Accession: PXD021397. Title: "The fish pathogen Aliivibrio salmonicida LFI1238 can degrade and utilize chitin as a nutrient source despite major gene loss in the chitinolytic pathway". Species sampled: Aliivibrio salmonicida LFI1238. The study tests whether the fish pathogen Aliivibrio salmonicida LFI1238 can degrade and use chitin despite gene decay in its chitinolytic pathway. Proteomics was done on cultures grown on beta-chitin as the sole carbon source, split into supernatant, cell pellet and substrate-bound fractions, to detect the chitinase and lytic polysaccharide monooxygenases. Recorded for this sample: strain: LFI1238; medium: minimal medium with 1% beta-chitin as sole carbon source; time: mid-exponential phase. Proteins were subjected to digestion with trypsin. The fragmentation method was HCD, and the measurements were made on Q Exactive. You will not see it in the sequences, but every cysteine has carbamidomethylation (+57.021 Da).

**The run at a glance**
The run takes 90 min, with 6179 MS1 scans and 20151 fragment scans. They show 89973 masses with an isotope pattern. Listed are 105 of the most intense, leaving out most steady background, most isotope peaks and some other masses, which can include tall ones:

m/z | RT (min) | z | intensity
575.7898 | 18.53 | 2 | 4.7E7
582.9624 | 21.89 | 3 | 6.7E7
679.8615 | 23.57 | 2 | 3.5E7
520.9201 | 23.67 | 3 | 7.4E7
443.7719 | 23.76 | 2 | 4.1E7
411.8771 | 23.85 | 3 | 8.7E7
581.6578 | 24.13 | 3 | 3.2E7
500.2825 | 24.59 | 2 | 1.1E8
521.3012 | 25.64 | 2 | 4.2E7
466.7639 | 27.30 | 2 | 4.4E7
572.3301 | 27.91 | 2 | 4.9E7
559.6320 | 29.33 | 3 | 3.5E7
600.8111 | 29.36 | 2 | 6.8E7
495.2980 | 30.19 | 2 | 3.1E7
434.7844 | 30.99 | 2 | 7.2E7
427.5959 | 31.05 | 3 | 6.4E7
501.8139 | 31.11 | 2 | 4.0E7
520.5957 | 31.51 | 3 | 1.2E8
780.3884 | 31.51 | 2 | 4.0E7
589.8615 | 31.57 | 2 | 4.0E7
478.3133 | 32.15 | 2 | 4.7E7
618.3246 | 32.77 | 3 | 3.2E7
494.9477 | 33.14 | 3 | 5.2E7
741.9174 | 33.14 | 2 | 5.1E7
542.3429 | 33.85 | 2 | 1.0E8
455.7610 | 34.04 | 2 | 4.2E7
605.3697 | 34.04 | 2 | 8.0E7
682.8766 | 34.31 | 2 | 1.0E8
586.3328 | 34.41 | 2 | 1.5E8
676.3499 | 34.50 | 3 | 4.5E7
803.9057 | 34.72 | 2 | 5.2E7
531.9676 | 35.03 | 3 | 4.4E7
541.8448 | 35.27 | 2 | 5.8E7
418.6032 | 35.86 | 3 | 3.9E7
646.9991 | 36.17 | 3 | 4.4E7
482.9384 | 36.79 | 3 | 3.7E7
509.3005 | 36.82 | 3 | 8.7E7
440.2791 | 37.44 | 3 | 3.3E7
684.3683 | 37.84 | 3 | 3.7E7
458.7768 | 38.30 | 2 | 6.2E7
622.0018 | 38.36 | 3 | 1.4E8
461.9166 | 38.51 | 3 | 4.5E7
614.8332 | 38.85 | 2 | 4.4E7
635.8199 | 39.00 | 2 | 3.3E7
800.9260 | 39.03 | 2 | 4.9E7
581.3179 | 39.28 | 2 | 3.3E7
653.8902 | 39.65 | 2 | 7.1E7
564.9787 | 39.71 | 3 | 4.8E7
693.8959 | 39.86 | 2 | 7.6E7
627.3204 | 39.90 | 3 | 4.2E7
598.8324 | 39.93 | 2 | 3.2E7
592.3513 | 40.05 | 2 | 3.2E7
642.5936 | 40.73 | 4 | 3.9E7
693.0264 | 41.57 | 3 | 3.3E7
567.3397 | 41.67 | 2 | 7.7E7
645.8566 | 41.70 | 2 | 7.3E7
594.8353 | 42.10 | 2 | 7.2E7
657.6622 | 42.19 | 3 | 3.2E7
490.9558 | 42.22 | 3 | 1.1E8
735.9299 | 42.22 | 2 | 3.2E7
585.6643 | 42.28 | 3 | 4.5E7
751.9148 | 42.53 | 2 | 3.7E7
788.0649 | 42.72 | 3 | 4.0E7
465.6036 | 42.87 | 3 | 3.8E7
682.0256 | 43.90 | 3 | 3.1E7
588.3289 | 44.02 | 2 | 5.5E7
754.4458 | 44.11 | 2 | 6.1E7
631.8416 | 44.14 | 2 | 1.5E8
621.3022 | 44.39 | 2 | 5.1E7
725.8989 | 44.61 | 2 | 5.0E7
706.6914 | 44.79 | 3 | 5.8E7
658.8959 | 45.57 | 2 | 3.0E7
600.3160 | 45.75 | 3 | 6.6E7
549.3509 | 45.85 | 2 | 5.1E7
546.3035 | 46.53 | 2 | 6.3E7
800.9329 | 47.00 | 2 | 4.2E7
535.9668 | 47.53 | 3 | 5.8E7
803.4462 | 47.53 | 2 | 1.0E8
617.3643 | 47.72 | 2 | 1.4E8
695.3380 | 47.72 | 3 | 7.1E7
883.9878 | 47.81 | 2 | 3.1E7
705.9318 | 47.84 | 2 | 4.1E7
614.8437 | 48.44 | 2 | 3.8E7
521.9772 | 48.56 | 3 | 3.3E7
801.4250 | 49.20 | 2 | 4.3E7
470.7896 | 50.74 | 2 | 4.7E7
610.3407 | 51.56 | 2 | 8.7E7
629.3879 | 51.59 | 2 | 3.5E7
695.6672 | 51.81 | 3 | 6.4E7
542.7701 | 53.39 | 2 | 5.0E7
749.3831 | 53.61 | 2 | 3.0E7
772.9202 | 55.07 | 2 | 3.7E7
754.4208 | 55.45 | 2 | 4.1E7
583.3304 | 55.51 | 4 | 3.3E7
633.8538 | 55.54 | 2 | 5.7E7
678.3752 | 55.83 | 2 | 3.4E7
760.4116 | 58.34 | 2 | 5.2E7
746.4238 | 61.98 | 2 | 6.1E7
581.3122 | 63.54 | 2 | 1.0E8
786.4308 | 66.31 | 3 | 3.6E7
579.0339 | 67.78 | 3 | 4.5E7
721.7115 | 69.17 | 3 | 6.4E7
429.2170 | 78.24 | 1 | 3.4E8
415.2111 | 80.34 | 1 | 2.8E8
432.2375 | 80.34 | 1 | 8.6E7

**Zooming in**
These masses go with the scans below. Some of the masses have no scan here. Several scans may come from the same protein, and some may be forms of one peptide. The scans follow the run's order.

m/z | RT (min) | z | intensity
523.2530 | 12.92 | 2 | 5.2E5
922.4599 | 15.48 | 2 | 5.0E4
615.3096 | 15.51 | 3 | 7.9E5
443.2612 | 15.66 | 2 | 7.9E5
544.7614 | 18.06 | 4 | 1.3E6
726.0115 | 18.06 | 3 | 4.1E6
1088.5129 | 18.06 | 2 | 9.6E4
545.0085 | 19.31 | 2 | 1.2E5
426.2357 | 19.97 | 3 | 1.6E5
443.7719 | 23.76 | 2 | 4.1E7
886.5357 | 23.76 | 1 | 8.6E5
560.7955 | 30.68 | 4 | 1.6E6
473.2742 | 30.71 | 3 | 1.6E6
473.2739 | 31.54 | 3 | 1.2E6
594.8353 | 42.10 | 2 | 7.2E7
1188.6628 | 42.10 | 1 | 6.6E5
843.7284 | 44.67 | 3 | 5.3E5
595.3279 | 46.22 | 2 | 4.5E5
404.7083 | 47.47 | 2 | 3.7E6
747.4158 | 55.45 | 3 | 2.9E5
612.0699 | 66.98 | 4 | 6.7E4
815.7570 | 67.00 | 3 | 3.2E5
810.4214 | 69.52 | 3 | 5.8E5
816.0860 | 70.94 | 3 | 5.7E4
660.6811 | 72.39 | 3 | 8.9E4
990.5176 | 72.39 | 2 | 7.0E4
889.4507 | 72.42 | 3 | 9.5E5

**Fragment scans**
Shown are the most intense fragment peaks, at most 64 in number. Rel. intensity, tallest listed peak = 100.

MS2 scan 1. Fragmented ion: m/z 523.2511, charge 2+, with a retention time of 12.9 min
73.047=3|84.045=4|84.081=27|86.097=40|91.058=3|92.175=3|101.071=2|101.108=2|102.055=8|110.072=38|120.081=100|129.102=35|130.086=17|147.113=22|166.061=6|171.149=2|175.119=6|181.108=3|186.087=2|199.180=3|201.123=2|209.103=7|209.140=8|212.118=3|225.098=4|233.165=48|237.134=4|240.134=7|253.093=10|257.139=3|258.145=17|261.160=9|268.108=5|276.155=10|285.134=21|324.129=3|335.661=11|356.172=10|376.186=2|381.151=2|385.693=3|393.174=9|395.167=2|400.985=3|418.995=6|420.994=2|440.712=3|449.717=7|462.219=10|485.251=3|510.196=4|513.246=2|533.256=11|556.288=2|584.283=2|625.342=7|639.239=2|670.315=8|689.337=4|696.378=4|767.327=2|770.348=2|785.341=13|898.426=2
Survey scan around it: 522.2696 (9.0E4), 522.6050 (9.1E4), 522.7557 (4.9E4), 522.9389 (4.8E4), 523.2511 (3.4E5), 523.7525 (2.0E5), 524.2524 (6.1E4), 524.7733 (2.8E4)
Peak identities: 147.113 = y1, 276.155 = y2, 462.219 = y4, 533.256 = y5, 670.315 = y6, 335.661 = y6++, 785.341 = y7, 393.174 = y7++, 898.426 = y8, 449.717 = y8++, 261.160 = b2, 376.186 = b3, 513.246 = b4, 584.283 = b5, 770.348 = b7, 129.102 = y1-H2O, 130.086 = y1-NH3, 258.145 = y2-H2O, 767.327 = y7-H2O, 440.712 = y8-H2O++, 233.165 = a2, 485.251 = a4, 556.288 = a5, 181.108 = internal HA-CO, 209.103 = internal HA, 225.098 = internal DH-CO, 253.093 = internal DH, 324.129 = internal DHA, 381.151 = internal DHAG, 395.167 = internal HAGE, 84.045 = immonium E-H2O, 84.081 = immonium K-NH3, 86.097 = immonium L/I, 101.108 = immonium K, 102.055 = immonium E, 110.072 = immonium H, 120.081 = immonium F
Match: FLDHAGEEK
ID confidence: confident

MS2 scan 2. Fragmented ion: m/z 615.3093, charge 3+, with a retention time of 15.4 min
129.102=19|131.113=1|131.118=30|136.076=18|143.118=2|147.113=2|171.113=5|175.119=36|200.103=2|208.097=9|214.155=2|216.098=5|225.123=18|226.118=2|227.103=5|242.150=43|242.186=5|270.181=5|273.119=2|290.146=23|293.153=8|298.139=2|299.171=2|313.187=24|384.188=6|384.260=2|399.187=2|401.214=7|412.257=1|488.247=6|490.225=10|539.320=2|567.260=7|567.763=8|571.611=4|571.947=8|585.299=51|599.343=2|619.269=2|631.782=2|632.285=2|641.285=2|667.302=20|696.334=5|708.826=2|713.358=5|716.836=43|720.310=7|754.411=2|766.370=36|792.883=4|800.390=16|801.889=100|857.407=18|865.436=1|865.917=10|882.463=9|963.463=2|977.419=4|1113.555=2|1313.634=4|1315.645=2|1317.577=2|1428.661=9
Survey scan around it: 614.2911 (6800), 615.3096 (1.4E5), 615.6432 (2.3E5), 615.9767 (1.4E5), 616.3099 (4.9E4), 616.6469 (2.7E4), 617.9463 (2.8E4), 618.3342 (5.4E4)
Peak identities: 175.119 = y1, 290.146 = y2, 490.225 = y4, 619.269 = y5, 720.310 = y6, 977.419 = y8, 567.260 = y9++, 631.782 = y10++, 667.302 = y11++, 716.836 = y12++, 766.370 = y13++, 801.889 = y14++, 865.917 = y15++, 242.150 = b2, 313.187 = b3, 412.257 = b4, 273.119 = y2-NH3, 792.883 = y14-H2O++, 857.407 = y15-NH3++, 225.123 = b2-NH3, 214.155 = a2, 384.260 = a4, 143.118 = internal AV-CO, 171.113 = internal AV, 200.103 = internal QA, 270.181 = internal AVV, 299.171 = internal QAV, 567.763 = y9++ isotope, 632.285 = y10++ isotope
Match: LQAVVAERQETEAEDR
ID confidence: confident

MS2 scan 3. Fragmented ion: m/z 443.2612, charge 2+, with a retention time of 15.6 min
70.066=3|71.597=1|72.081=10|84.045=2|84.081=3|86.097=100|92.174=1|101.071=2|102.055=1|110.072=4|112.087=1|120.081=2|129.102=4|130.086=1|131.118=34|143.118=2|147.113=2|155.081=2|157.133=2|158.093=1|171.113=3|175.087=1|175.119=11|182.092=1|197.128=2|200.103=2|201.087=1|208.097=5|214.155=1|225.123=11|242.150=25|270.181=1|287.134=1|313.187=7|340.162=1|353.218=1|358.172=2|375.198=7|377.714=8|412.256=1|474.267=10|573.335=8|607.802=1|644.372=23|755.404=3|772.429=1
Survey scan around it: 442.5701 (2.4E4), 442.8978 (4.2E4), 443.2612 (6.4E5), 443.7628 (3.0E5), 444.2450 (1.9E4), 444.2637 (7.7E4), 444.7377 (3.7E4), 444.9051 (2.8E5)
Compared with scan 2, the neutral mass is about 958.40 Da lighter. Recurring here: that scan's b2, b3, b4 and y1.
Peak identities: 175.119 = y1, 375.198 = y3, 474.267 = y4, 573.335 = y5, 644.372 = y6, 772.429 = y7, 242.150 = b2, 313.187 = b3, 412.256 = b4, 158.093 = y1-NH3, 287.134 = y2-NH3, 358.172 = y3-NH3, 755.404 = y7-NH3, 377.714 = y7-H2O++, 225.123 = b2-NH3, 214.155 = a2, 143.118 = internal AV-CO, 171.113 = internal AV, 200.103 = internal QA, 201.087 = internal AE, 270.181 = internal AVV, 72.081 = immonium V, 84.045 = immonium E-H2O, 86.097 = immonium L/I, 101.071 = immonium Q, 102.055 = immonium E, 112.087 = immonium R-NH3
Match: LQAVVAER
ID confidence: confident

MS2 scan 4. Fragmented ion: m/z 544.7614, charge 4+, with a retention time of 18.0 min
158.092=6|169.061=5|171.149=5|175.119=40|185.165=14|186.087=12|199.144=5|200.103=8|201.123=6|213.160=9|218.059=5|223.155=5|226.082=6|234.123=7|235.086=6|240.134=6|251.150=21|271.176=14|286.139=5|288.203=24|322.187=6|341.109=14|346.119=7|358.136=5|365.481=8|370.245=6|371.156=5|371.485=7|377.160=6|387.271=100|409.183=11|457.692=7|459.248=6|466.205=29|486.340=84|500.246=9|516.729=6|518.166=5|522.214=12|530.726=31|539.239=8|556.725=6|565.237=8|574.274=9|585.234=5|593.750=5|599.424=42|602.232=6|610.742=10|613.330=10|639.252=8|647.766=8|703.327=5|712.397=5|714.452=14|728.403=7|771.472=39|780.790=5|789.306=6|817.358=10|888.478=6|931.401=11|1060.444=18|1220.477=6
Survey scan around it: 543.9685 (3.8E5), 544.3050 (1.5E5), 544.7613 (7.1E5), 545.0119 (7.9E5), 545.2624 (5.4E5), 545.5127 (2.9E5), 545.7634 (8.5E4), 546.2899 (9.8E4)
Peak identities: 175.119 = y1, 288.203 = y2, 387.271 = y3, 486.340 = y4, 599.424 = y5, 714.452 = y6, 771.472 = y7, 251.150 = b2, 322.187 = b3, 459.248 = b4, 574.274 = b5, 817.358 = b7, 409.183 = b7++, 931.401 = b8, 466.205 = b8++, 1060.444 = b9, 530.726 = b9++, 1220.477 = b10, 610.742 = b10++, 639.252 = b11++, 789.306 = b14++, 158.092 = y1-NH3, 271.176 = y2-NH3, 370.245 = y3-NH3, 457.692 = b8-NH3++, 522.214 = b9-NH3++, 602.232 = b10-NH3++, 780.790 = b14-NH3++, 223.155 = a2, 171.149 = internal VV-CO, 185.165 = internal LV-CO, 186.087 = internal GQ, 199.144 = internal VV, 213.160 = internal LV, 218.059 = internal CG, 286.139 = internal GDL, 346.119 = internal CGQ, 358.136 = internal ENN, 518.166 = internal NNEC
Match: LHAHDENNECGQGDLVVIR
ID confidence: confident

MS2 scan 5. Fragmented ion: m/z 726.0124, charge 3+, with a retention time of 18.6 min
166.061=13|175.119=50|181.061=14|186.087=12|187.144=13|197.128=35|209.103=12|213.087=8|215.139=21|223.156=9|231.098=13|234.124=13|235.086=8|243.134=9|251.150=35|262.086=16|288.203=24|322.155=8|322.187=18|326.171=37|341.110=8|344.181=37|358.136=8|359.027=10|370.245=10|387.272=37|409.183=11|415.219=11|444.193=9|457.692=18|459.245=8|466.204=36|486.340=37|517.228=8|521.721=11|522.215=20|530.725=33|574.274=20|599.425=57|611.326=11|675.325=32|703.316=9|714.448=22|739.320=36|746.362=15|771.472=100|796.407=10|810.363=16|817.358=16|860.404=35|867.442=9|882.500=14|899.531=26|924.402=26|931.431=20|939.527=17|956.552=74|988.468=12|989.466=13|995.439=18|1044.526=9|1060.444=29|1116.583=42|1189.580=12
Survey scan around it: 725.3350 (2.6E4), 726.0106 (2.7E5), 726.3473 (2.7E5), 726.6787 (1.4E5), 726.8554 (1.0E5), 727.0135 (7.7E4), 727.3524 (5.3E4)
Same neutral mass as scan 4, in a different charge state. Shared peaks include scan 4's b9++, y1, y2, y3, y4, y5, y6 and y7.
Peak identities: 175.119 = y1, 288.203 = y2, 387.272 = y3, 486.340 = y4, 599.425 = y5, 714.448 = y6, 771.472 = y7, 899.531 = y8, 956.552 = y9, 1116.583 = y10, 251.150 = b2, 322.187 = b3, 459.245 = b4, 574.274 = b5, 703.316 = b6, 817.358 = b7, 409.183 = b7++, 466.204 = b8++, 1060.444 = b9, 530.725 = b9++, 370.245 = y3-NH3, 882.500 = y8-NH3, 939.527 = y9-NH3, 457.692 = b8-NH3++, 521.721 = b9-H2O++, 522.215 = b9-NH3++, 223.156 = a2, 675.325 = a6, 186.087 = internal GQ, 209.103 = internal HA, 358.136 = internal ENN
Match: LHAHDENNECGQGDLVVIR
ID confidence: confident

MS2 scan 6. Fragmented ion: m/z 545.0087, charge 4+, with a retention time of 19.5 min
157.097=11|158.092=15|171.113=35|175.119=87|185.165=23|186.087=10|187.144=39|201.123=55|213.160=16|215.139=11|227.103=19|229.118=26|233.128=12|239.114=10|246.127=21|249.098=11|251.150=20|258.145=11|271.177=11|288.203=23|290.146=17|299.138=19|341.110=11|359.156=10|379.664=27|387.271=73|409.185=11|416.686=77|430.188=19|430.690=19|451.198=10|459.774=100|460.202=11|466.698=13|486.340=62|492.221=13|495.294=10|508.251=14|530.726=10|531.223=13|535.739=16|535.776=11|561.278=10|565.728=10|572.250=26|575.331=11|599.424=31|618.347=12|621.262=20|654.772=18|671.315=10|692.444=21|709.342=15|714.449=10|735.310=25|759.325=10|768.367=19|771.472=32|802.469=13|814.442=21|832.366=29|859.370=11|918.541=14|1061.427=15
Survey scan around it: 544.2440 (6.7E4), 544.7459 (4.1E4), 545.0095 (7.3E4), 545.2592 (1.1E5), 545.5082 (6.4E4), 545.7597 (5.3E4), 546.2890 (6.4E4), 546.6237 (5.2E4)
Relative to scan 4, this peptide measures about 0.99 Da heavier. The peaks in common include that scan's b7++, y1, y2, y3, y4, y5, y6 and y7. Shifted by that mass, divided by the ion's charge: scan 4's b8++ to 466.698, b9 to 1061.427, b9++ to 531.223.
Peak identities: 175.119 = y1, 288.203 = y2, 387.271 = y3, 486.340 = y4, 599.424 = y5, 714.449 = y6, 771.472 = y7, 251.150 = b2, 409.185 = b7++, 466.698 = b8++, 1061.427 = b9, 531.223 = b9++, 158.092 = y1-NH3, 271.177 = y2-NH3
Match: LHAHDENN[Deamidated]ECGQGDLVVIR
ID confidence: leaning
Runners-up: LHAHDEN[Deamidated]NECGQGDLVVIR, doubtful

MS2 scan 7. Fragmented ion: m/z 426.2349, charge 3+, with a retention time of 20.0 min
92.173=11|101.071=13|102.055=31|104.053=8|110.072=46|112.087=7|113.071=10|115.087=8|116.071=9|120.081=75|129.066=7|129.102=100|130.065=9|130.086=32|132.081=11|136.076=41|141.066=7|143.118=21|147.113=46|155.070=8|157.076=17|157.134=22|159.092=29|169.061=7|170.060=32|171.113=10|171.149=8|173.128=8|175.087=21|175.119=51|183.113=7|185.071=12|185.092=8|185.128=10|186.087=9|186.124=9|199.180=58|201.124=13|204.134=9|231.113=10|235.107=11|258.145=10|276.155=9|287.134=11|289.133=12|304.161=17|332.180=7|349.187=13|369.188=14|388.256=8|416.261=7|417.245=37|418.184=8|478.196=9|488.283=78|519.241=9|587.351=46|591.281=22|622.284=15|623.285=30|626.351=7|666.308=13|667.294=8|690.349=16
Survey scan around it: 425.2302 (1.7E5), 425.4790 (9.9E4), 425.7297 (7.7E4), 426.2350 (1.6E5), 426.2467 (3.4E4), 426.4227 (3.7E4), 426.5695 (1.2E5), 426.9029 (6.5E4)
Peak identities: 175.119 = y1, 304.161 = y2, 417.245 = y3, 488.283 = y4, 587.351 = y5, 478.196 = b4, 591.281 = b5, 690.349 = b6, 287.134 = y2-NH3, 626.351 = b6-CH4SO, 102.055 = immonium E, 104.053 = immonium M, 112.087 = immonium R-NH3
Match: M[Oxidation]DKSIVVAIER
ID confidence: confident

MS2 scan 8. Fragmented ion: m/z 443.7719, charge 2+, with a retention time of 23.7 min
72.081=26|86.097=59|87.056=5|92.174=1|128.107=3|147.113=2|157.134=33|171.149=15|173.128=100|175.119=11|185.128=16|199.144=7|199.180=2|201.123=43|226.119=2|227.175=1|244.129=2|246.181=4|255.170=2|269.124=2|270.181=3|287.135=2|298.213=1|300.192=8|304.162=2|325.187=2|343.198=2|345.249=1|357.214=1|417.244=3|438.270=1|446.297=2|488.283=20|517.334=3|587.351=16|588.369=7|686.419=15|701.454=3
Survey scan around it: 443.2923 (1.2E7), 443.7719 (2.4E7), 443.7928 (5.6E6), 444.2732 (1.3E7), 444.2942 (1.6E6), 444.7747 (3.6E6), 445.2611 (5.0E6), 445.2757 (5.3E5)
Compared with scan 7, the neutral mass is about 390.15 Da lighter. Recurring here: scan 7's y1, y2, y3, y4 and y5. Moved by the same mass: that scan's b5 to 201.123 (b2 here), b6 to 300.192 (b3 here).
Peak identities: 175.119 = y1, 304.162 = y2, 417.244 = y3, 488.283 = y4, 587.351 = y5, 686.419 = y6, 201.123 = b2, 300.192 = b3, 287.135 = y2-NH3, 173.128 = a2, 157.134 = internal AI-CO, 171.149 = internal VV-CO, 185.128 = internal AI, 199.144 = internal VV, 270.181 = internal VVA, 72.081 = immonium V, 86.097 = immonium L/I
Match: SIVVAIER
ID confidence: confident

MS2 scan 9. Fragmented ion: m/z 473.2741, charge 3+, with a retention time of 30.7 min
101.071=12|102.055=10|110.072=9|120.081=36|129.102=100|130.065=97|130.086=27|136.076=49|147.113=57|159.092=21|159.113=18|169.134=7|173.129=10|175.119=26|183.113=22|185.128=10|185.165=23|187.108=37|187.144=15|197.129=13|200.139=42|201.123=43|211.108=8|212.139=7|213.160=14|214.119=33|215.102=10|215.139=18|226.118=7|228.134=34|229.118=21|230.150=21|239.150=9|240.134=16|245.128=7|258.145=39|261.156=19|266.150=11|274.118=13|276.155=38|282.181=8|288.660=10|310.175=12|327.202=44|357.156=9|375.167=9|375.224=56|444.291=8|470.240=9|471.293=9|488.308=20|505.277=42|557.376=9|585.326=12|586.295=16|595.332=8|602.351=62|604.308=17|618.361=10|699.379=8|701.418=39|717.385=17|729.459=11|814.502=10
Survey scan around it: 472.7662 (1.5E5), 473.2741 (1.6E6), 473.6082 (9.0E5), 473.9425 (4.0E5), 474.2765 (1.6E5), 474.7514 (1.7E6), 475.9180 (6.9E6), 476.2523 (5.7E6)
Peak identities: 147.113 = y1, 276.155 = y2, 375.224 = y3, 488.308 = y4, 602.351 = y5, 701.418 = y6, 814.502 = y7, 230.150 = b2, 604.308 = b5, 129.102 = y1-H2O, 130.086 = y1-NH3, 258.145 = y2-H2O, 585.326 = y5-NH3, 212.139 = b2-H2O, 586.295 = b5-H2O, 699.379 = b6-H2O, 327.202 = internal LVN, 357.156 = internal SWT-H2O, 375.167 = internal SWT, 102.055 = immonium E
Match: TKSWTLVNIVEK
ID confidence: confident

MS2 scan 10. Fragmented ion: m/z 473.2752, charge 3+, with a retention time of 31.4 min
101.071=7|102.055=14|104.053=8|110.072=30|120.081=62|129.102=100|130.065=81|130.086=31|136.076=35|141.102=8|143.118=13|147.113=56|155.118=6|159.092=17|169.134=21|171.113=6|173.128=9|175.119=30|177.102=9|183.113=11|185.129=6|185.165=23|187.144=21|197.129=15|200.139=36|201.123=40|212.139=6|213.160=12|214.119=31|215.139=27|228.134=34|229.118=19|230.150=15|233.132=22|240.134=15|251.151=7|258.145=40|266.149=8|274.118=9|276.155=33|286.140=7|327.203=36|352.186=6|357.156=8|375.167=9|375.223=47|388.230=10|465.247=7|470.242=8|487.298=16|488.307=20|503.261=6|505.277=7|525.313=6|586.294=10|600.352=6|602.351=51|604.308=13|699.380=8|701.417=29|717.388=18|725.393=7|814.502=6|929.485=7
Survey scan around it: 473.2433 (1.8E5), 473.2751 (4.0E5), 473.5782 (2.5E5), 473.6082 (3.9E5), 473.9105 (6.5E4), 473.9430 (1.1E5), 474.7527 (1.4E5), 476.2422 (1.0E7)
Same precursor as scan 9. The peaks in common include that scan's b5, y1, y2, y3, y4, y5, y6 and y7.
Peak identities: 147.113 = y1, 276.155 = y2, 375.223 = y3, 488.307 = y4, 602.351 = y5, 701.417 = y6, 814.502 = y7, 230.150 = b2, 503.261 = b4, 604.308 = b5, 717.388 = b6, 129.102 = y1-H2O, 130.086 = y1-NH3, 258.145 = y2-H2O, 212.139 = b2-H2O, 586.294 = b5-H2O, 699.380 = b6-H2O, 327.203 = internal LVN, 357.156 = internal SWT-H2O, 375.167 = internal SWT, 102.055 = immonium E
Match: TKSWTLVNIVEK
ID confidence: confident

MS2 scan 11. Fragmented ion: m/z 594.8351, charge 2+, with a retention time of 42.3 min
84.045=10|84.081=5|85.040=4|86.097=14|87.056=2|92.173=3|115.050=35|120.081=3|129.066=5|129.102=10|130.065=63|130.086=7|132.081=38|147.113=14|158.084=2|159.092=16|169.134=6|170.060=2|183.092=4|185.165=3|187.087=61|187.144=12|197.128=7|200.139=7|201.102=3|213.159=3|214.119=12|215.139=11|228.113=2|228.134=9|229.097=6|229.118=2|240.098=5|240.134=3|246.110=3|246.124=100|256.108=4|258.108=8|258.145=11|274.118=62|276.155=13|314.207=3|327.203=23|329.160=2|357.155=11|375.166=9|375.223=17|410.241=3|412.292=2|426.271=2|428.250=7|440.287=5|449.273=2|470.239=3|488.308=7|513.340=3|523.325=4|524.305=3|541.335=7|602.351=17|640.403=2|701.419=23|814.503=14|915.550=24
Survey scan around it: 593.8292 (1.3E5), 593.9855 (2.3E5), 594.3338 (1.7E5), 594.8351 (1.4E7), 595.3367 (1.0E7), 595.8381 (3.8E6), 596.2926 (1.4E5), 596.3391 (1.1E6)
Relative to scan 9, this peptide measures about 229.14 Da lighter. The peaks in common include scan 9's y1, y2, y3, y4, y5, y6 and y7. Shifted by that mass: that scan's b5 to 375.166 (b3 here).
Peak identities: 147.113 = y1, 276.155 = y2, 375.223 = y3, 488.308 = y4, 602.351 = y5, 701.419 = y6, 814.503 = y7, 915.550 = y8, 274.118 = b2, 375.166 = b3, 129.102 = y1-H2O, 130.086 = y1-NH3, 258.145 = y2-H2O, 449.273 = y8-H2O++, 256.108 = b2-H2O, 357.155 = b3-H2O, 470.239 = b4-H2O, 246.124 = a2, 185.165 = internal LV-CO, 187.144 = internal TL-CO, 197.128 = internal TL-H2O, 200.139 = internal NI-CO, 213.159 = internal LV, 214.119 = internal VN, 215.139 = internal TL, 228.134 = internal NI, 229.118 = internal VE, 314.207 = internal TLV, 327.203 = internal LVN, 426.271 = internal VNIV, 428.250 = internal TLVN, 440.287 = internal LVNI, 84.045 = immonium E-H2O, 84.081 = immonium K-NH3, 86.097 = immonium L/I, 87.056 = immonium N, 159.092 = immonium W
Match: SWTLVNIVEK
ID confidence: confident

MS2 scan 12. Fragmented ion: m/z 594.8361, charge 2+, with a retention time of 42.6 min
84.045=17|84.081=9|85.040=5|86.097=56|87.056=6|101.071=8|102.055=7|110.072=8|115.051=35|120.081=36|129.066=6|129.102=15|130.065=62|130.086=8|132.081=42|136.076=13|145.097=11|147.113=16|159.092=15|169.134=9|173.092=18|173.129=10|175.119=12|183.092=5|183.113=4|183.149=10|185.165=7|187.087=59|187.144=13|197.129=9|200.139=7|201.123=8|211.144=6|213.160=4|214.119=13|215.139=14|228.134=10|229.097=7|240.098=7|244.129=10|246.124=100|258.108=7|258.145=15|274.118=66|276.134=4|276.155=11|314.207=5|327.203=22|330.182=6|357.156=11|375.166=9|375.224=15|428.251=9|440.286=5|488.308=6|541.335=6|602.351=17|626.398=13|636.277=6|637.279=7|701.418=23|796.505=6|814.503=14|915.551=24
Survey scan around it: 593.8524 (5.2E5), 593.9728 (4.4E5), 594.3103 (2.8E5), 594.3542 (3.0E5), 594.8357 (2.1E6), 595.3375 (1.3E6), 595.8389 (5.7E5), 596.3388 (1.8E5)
The same precursor as scan 11 and at about the same time. Shared peaks include that scan's y1, y2, y3, y4, y5, y6, y7 and y8.
Peak identities: 147.113 = y1, 276.155 = y2, 375.224 = y3, 488.308 = y4, 602.351 = y5, 701.418 = y6, 814.503 = y7, 915.551 = y8, 274.118 = b2, 375.166 = b3, 129.102 = y1-H2O, 130.086 = y1-NH3, 258.145 = y2-H2O, 357.156 = b3-H2O, 246.124 = a2, 185.165 = internal LV-CO, 187.144 = internal TL-CO, 197.129 = internal TL-H2O, 200.139 = internal NI-CO, 213.160 = internal LV, 214.119 = internal VN, 215.139 = internal TL, 228.134 = internal NI, 314.207 = internal TLV, 327.203 = internal LVN, 428.251 = internal TLVN, 440.286 = internal LVNI, 84.045 = immonium E-H2O, 84.081 = immonium K-NH3, 86.097 = immonium L/I, 87.056 = immonium N, 102.055 = immonium E, 159.092 = immonium W
Match: SWTLVNIVEK
ID confidence: confident

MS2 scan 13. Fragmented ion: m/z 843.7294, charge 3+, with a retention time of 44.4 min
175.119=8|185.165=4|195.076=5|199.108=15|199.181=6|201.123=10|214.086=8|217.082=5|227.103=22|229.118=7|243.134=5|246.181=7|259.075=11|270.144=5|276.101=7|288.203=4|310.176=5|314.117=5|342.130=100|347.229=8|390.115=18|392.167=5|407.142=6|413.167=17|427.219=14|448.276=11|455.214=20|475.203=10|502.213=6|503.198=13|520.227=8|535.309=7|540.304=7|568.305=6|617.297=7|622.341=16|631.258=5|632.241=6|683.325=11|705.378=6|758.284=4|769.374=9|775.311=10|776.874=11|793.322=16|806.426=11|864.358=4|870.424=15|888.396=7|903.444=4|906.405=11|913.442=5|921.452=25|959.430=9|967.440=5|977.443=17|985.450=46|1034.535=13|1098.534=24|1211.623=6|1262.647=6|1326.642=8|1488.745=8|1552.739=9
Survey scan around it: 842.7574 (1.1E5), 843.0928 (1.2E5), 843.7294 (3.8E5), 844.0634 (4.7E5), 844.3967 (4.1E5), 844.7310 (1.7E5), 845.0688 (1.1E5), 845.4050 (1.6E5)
Peak identities: 246.181 = y2, 347.229 = y3, 448.276 = y4, 535.309 = y5, 622.341 = y6, 769.374 = y7, 870.424 = y8, 985.450 = y9, 1098.534 = y10, 1211.623 = y11, 1326.642 = y12, 1552.739 = y14, 776.874 = y14++, 276.101 = b2, 407.142 = b3, 520.227 = b4, 793.322 = b7, 906.405 = b8, 977.443 = b9, 705.378 = y7-CH4SO, 806.426 = y8-CH4SO, 921.452 = y9-CH4SO, 967.440 = y9-H2O, 1034.535 = y10-CH4SO, 1262.647 = y12-CH4SO, 1488.745 = y14-CH4SO, 259.075 = b2-NH3, 390.115 = b3-NH3, 502.213 = b4-H2O, 503.198 = b4-NH3, 631.258 = b5-H2O, 632.241 = b5-NH3, 775.311 = b7-H2O, 888.396 = b8-H2O, 913.442 = b9-CH4SO, 959.430 = b9-H2O, 199.108 = internal PE-CO, 201.123 = internal TV, 217.082 = internal ES, 227.103 = internal PE, 229.118 = internal DL, 243.134 = internal IE, 342.130 = internal PED, 392.167 = internal M[Oxidation]MI, 413.167 = internal APED, 455.214 = internal PEDL, 683.325 = internal PEDLLD
Match: QM[Oxidation]MIESGIAPEDLLDTM[Oxidation]SSTTVK
ID confidence: confident

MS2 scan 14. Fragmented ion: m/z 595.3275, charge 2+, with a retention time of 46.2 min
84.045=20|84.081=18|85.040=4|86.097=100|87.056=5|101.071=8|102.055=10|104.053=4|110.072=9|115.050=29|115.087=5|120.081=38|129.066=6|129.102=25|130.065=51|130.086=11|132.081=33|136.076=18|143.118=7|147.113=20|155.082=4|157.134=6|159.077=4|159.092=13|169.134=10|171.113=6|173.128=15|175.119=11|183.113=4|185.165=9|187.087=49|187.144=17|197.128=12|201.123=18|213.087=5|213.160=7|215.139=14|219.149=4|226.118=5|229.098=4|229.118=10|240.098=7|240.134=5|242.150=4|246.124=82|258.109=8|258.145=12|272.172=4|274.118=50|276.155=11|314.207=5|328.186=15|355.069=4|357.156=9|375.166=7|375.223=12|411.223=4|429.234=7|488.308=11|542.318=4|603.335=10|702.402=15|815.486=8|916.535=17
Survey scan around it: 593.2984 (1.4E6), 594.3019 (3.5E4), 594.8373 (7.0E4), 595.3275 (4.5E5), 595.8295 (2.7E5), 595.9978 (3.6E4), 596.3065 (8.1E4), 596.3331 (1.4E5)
Relative to scan 12, this peptide measures about 0.98 Da heavier. Recurring here: that scan's b2, b3, y1, y2, y3 and y4. Shifted by that mass: scan 12's y5 to 603.335, y6 to 702.402, y7 to 815.486, y8 to 916.535.
Peak identities: 147.113 = y1, 276.155 = y2, 375.223 = y3, 488.308 = y4, 603.335 = y5, 702.402 = y6, 815.486 = y7, 916.535 = y8, 274.118 = b2, 375.166 = b3, 129.102 = y1-H2O, 130.086 = y1-NH3, 258.145 = y2-H2O, 357.156 = b3-H2O, 246.124 = a2, 185.165 = internal LV-CO, 187.144 = internal TL-CO, 197.128 = internal TL-H2O, 201.123 = internal N[Deamidated]I-CO, 213.160 = internal LV, 215.139 = internal TL, 229.118 = internal N[Deamidated]I, 314.207 = internal TLV, 328.186 = internal LVN[Deamidated], 429.234 = internal TLVN[Deamidated], 84.045 = immonium E-H2O, 84.081 = immonium K-NH3, 86.097 = immonium L/I, 102.055 = immonium E, 159.092 = immonium W
Match: SWTLVN[Deamidated]IVEK
ID confidence: confident

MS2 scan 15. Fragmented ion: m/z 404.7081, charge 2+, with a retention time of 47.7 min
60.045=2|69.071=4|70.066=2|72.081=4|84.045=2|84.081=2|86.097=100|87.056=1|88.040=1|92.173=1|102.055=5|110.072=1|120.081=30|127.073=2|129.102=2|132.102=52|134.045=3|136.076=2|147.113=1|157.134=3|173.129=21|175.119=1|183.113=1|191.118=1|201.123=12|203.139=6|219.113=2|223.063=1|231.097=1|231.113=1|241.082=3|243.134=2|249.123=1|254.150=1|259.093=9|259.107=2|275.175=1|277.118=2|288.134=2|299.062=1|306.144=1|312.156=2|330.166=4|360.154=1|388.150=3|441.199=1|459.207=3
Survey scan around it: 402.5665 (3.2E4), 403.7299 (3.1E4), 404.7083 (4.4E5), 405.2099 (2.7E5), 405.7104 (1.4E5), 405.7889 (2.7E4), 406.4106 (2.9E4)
Peak identities: 132.102 = y1, 203.139 = y2, 201.123 = b2, 330.166 = b3, 459.207 = b4, 183.113 = b2-H2O, 312.156 = b3-H2O, 441.199 = b4-H2O, 60.045 = a1, 173.129 = a2, 191.118 = internal FA-CO, 219.113 = internal FA, 231.097 = internal EE-CO, 241.082 = internal EE-H2O, 243.134 = internal LE, 249.123 = internal EF-CO, 259.093 = internal EE, 259.107 = internal EF-H2O, 277.118 = internal EF, 84.045 = immonium E-H2O, 86.097 = immonium L/I, 102.055 = immonium E, 120.081 = immonium F
Match: SLEEFAI
ID confidence: confident

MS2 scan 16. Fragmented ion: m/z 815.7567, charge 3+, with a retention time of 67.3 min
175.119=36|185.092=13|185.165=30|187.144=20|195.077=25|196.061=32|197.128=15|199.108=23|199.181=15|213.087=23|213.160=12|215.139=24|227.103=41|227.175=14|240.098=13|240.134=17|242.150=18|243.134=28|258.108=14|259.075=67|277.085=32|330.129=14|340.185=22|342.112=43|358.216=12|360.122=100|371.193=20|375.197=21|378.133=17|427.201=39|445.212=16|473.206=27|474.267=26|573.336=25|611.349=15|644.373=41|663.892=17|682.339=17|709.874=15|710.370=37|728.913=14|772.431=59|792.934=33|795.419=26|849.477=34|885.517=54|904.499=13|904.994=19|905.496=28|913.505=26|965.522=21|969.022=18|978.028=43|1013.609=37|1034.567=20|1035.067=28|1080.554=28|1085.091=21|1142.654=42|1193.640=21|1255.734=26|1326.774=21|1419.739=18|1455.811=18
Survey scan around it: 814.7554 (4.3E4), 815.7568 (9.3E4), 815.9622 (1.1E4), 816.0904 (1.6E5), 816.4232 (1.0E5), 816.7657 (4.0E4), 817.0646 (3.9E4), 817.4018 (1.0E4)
Relative to scan 3, this peptide measures about 1559.74 Da heavier. Recurring here: scan 3's y1, y3, y4, y5, y6 and y7.
Peak identities: 175.119 = y1, 375.197 = y3, 474.267 = y4, 573.336 = y5, 644.373 = y6, 772.431 = y7, 885.517 = y8, 1013.609 = y9, 1142.654 = y10, 1255.734 = y11, 1326.774 = y12, 663.892 = y12++, 1455.811 = y13, 792.934 = y14++, 849.477 = y15++, 913.505 = y16++, 978.028 = y17++, 1034.567 = y18++, 1085.091 = y19++, 277.085 = b2, 378.133 = b3, 904.499 = y16-H2O++, 904.994 = y16-NH3++, 969.022 = y17-H2O++, 213.087 = b2-CH4SO, 259.075 = b2-H2O, 360.122 = b3-H2O, 473.206 = b4-H2O, 187.144 = internal TL-CO, 197.128 = internal TL-H2O, 215.139 = internal TL, 240.098 = internal EQ-H2O, 242.150 = internal QL, 243.134 = internal LE, 258.108 = internal EQ, 330.129 = internal EEA, 371.193 = internal LEQ, 905.496 = y16-NH3++ isotope, 1035.067 = y18++ isotope
Match: EM[Oxidation]TLEQLEEALEKLQAVVAER
ID confidence: confident

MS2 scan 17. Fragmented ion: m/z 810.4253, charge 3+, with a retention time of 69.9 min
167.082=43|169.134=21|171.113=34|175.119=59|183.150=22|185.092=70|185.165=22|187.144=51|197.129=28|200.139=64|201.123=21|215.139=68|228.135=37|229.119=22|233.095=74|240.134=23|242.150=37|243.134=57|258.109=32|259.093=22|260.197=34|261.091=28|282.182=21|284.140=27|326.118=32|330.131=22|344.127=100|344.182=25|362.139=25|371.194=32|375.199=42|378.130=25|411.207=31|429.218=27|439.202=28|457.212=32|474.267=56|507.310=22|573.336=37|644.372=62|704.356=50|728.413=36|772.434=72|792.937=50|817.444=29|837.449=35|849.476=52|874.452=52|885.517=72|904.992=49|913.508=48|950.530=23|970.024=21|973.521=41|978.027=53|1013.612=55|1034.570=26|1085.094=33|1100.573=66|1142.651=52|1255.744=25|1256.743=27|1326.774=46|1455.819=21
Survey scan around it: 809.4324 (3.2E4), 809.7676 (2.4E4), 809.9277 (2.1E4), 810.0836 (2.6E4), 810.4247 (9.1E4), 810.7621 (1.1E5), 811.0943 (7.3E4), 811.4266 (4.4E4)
Against scan 16, this peptide measures about 15.99 Da lighter. Shared peaks include that scan's y12, y13, y14++, y15++, y16++, y17++, y18++ and y19++. Shifted by that mass: scan 16's b2 to 261.091, b3 to 362.139.
Peak identities: 175.119 = y1, 375.199 = y3, 474.267 = y4, 573.336 = y5, 644.372 = y6, 772.434 = y7, 885.517 = y8, 1013.612 = y9, 507.310 = y9++, 1142.651 = y10, 1255.744 = y11, 1326.774 = y12, 1455.819 = y13, 728.413 = y13++, 792.937 = y14++, 849.476 = y15++, 913.508 = y16++, 978.027 = y17++, 1034.570 = y18++, 1085.094 = y19++, 261.091 = b2, 362.139 = b3, 904.992 = y16-NH3++, 344.127 = b3-H2O, 457.212 = b4-H2O, 233.095 = a2, 171.113 = internal AV, 187.144 = internal TL-CO, 197.129 = internal TL-H2O, 215.139 = internal TL, 242.150 = internal QL, 243.134 = internal LE, 258.109 = internal EQ, 259.093 = internal EE, 330.131 = internal EEA, 344.182 = internal TLE, 371.194 = internal LEQ, 1256.743 = y11 isotope
Match: EMTLEQLEEALEKLQAVVAER
ID confidence: confident

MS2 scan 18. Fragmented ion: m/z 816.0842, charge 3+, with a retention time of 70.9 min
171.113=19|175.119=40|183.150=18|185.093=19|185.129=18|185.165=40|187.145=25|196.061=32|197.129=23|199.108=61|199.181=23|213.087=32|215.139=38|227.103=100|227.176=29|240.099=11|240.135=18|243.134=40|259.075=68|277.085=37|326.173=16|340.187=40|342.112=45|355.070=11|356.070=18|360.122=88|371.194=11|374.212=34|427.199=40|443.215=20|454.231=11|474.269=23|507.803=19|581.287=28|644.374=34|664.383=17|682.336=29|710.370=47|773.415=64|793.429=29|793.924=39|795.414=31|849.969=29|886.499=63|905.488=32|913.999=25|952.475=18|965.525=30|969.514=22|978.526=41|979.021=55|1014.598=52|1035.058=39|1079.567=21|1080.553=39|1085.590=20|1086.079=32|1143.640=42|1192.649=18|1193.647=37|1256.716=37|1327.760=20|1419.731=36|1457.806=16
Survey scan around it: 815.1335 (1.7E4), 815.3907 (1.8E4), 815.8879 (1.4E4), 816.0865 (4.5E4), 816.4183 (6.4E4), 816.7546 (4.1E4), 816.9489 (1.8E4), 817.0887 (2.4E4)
Relative to scan 16, the neutral mass is about 0.98 Da heavier. Recurring here: that scan's b2, y1, y4 and y6. Shifted by that mass: that scan's y7 to 773.415, y8 to 886.499, y9 to 1014.598, y10 to 1143.640, y11 to 1256.716.
Peak identities: 175.119 = y1, 474.269 = y4, 644.374 = y6, 773.415 = y7, 886.499 = y8, 1014.598 = y9, 507.803 = y9++, 1143.640 = y10, 1256.716 = y11, 1327.760 = y12, 664.383 = y12++, 793.429 = y14++, 849.969 = y15++, 913.999 = y16++, 978.526 = y17++, 1035.058 = y18++, 1085.590 = y19++, 277.085 = b2, 905.488 = y16-NH3++, 969.514 = y17-H2O++, 213.087 = b2-CH4SO, 259.075 = b2-H2O, 360.122 = b3-H2O, 371.194 = internal LEQ, 443.215 = internal LEEA, 793.924 = y14++ isotope, 979.021 = y17++ isotope
Match: EM[Oxidation]TLEQLEEALEKLQ[Deamidated]AVVAER
ID confidence: confident

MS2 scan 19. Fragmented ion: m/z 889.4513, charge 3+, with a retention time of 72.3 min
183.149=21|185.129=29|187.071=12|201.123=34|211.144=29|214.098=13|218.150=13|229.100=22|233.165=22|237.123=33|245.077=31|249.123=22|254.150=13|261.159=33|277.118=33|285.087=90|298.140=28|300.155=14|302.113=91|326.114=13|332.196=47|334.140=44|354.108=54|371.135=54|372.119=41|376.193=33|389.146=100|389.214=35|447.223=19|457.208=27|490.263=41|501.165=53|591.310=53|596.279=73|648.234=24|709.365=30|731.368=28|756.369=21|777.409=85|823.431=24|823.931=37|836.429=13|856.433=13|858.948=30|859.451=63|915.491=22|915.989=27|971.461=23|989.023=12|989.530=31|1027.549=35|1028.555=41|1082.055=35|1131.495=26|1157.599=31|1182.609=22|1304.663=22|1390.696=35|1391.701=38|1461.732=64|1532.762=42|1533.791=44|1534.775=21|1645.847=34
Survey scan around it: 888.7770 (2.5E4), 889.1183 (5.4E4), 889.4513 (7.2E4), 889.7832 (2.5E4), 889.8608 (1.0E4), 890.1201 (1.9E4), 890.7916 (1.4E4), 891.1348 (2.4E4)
Peak identities: none
Match: unidentified
Part of the spectrum fits: WDSLGEFLALAASFEHLSVTTGNAK/3 at m/z 888.78, with 218.150 = y2, 302.113 = b2, 332.196 = y3, 389.146 = b3, 389.214 = y4, 490.263 = y5, 591.310 = y6, 777.409 = y8, 1027.549 = y10, 1390.696 = y13, 1461.732 = y14, 1532.762 = y15, 1645.847 = y16

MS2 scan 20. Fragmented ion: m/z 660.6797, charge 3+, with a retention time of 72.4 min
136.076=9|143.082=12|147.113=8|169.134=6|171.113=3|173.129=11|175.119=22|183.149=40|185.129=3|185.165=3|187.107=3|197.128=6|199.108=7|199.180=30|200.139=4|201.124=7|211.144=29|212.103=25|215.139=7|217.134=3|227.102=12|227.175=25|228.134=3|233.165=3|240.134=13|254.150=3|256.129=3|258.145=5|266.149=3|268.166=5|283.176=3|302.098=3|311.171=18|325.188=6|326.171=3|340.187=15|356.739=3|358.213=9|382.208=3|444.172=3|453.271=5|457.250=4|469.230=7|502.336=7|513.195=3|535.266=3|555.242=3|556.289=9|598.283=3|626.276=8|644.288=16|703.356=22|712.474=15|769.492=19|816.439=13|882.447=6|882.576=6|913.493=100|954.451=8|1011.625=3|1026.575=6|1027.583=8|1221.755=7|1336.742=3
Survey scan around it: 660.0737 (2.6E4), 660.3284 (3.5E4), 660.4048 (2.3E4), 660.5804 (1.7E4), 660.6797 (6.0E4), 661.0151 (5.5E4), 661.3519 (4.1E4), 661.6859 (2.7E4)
Peak identities: 175.119 = y1, 556.289 = y4, 703.356 = y5, 816.439 = y6, 913.493 = y7, 457.250 = y7++, 1026.575 = y8, 1336.742 = y11, 143.082 = b2, 444.172 = b5, 644.288 = b7, 954.451 = b10, 513.195 = b6-H2O, 626.276 = b7-H2O, 302.098 = internal ADD, 311.171 = internal PNV, 325.188 = internal IPN, 358.213 = internal PLF
Match: AAADDSIPNVLPLFFSFR
ID confidence: confident

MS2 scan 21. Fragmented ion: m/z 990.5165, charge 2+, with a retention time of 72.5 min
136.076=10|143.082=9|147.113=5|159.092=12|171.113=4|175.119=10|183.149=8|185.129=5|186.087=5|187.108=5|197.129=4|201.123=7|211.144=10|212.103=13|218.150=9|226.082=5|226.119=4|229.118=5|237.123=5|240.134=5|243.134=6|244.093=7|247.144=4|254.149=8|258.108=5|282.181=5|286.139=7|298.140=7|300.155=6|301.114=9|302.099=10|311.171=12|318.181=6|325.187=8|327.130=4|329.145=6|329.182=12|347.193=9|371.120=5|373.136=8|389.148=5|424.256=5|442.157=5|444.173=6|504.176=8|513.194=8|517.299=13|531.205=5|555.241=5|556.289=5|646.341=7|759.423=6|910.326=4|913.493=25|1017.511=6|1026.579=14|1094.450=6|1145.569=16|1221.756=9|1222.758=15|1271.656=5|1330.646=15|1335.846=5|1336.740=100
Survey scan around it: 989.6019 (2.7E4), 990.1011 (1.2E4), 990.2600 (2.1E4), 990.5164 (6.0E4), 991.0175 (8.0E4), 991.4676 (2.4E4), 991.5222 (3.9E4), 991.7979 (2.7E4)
Same neutral mass as scan 20, at another charge and at about the same time. Recurring here: scan 20's b2, b5, y1, y4, y7, y8 and y11.
Peak identities: 175.119 = y1, 556.289 = y4, 913.493 = y7, 1026.579 = y8, 1336.740 = y11, 143.082 = b2, 329.145 = b4, 444.173 = b5, 531.205 = b6, 513.194 = b6-H2O, 258.108 = internal AAD, 302.099 = internal ADD, 311.171 = internal PNV, 325.187 = internal IPN, 373.136 = internal AADD, 424.256 = internal IPNV
Match: AAADDSIPNVLPLFFSFR
ID confidence: confident

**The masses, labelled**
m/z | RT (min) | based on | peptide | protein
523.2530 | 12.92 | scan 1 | FLDHAGEEK | DNA-binding protein (B6EIG2)
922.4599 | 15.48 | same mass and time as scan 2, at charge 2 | LQAVVAERQETEAEDR | DNA-binding protein (B6EIG2)
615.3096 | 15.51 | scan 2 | LQAVVAERQETEAEDR | DNA-binding protein (B6EIG2)
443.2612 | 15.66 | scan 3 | LQAVVAER | DNA-binding protein (B6EIG2)
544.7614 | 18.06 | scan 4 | LHAHDENNECGQGDLVVIR | rpsQ
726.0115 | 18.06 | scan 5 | LHAHDENNECGQGDLVVIR | rpsQ
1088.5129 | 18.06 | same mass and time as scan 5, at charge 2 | LHAHDENNECGQGDLVVIR | rpsQ
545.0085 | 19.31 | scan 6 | LHAHDENN[Deamidated]ECGQGDLVVIR (site uncertain) | rpsQ
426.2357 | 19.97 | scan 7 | M[Oxidation]DKSIVVAIER | rpsQ
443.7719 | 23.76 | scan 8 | SIVVAIER | rpsQ
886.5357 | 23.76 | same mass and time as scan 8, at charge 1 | SIVVAIER | rpsQ
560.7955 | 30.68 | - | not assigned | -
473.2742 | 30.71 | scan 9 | TKSWTLVNIVEK | rpsQ
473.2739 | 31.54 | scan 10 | TKSWTLVNIVEK | rpsQ
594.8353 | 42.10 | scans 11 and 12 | SWTLVNIVEK | rpsQ
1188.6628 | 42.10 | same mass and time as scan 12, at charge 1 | SWTLVNIVEK | rpsQ
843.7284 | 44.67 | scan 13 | QM[Oxidation]MIESGIAPEDLLDTM[Oxidation]SSTTVK | DNA-binding protein (B6EIG2)
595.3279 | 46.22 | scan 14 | SWTLVN[Deamidated]IVEK | rpsQ
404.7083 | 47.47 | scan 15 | SLEEFAI | DNA-binding protein (B6EIG2)
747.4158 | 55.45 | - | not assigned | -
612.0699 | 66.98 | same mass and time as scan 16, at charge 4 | EM[Oxidation]TLEQLEEALEKLQAVVAER | DNA-binding protein (B6EIG2)
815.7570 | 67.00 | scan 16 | EM[Oxidation]TLEQLEEALEKLQAVVAER | DNA-binding protein (B6EIG2)
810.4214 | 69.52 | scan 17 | EMTLEQLEEALEKLQAVVAER | DNA-binding protein (B6EIG2)
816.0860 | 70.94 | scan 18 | EM[Oxidation]TLEQLEEALEKLQ[Deamidated]AVVAER | DNA-binding protein (B6EIG2)
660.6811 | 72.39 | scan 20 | AAADDSIPNVLPLFFSFR | cydA
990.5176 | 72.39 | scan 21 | AAADDSIPNVLPLFFSFR | cydA
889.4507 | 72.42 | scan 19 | not assigned | -

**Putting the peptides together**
- Scans 1, 2, 3, 13, 15, 16, 17 and 18: 6 peptides of DNA-binding protein (VSAL_I2145, B6EIG2). These scans cover residues 23-51, 66-88, 102-110 and 131-137 of its 137 residues.
- Scans 4, 5, 6, 7, 8, 9, 10, 11, 12 and 14: 5 peptides of Small ribosomal subunit protein uS17 (rpsQ, B6EPT4). These scans cover residues 17-27, 44-62 and 70-81 of its 84 residues.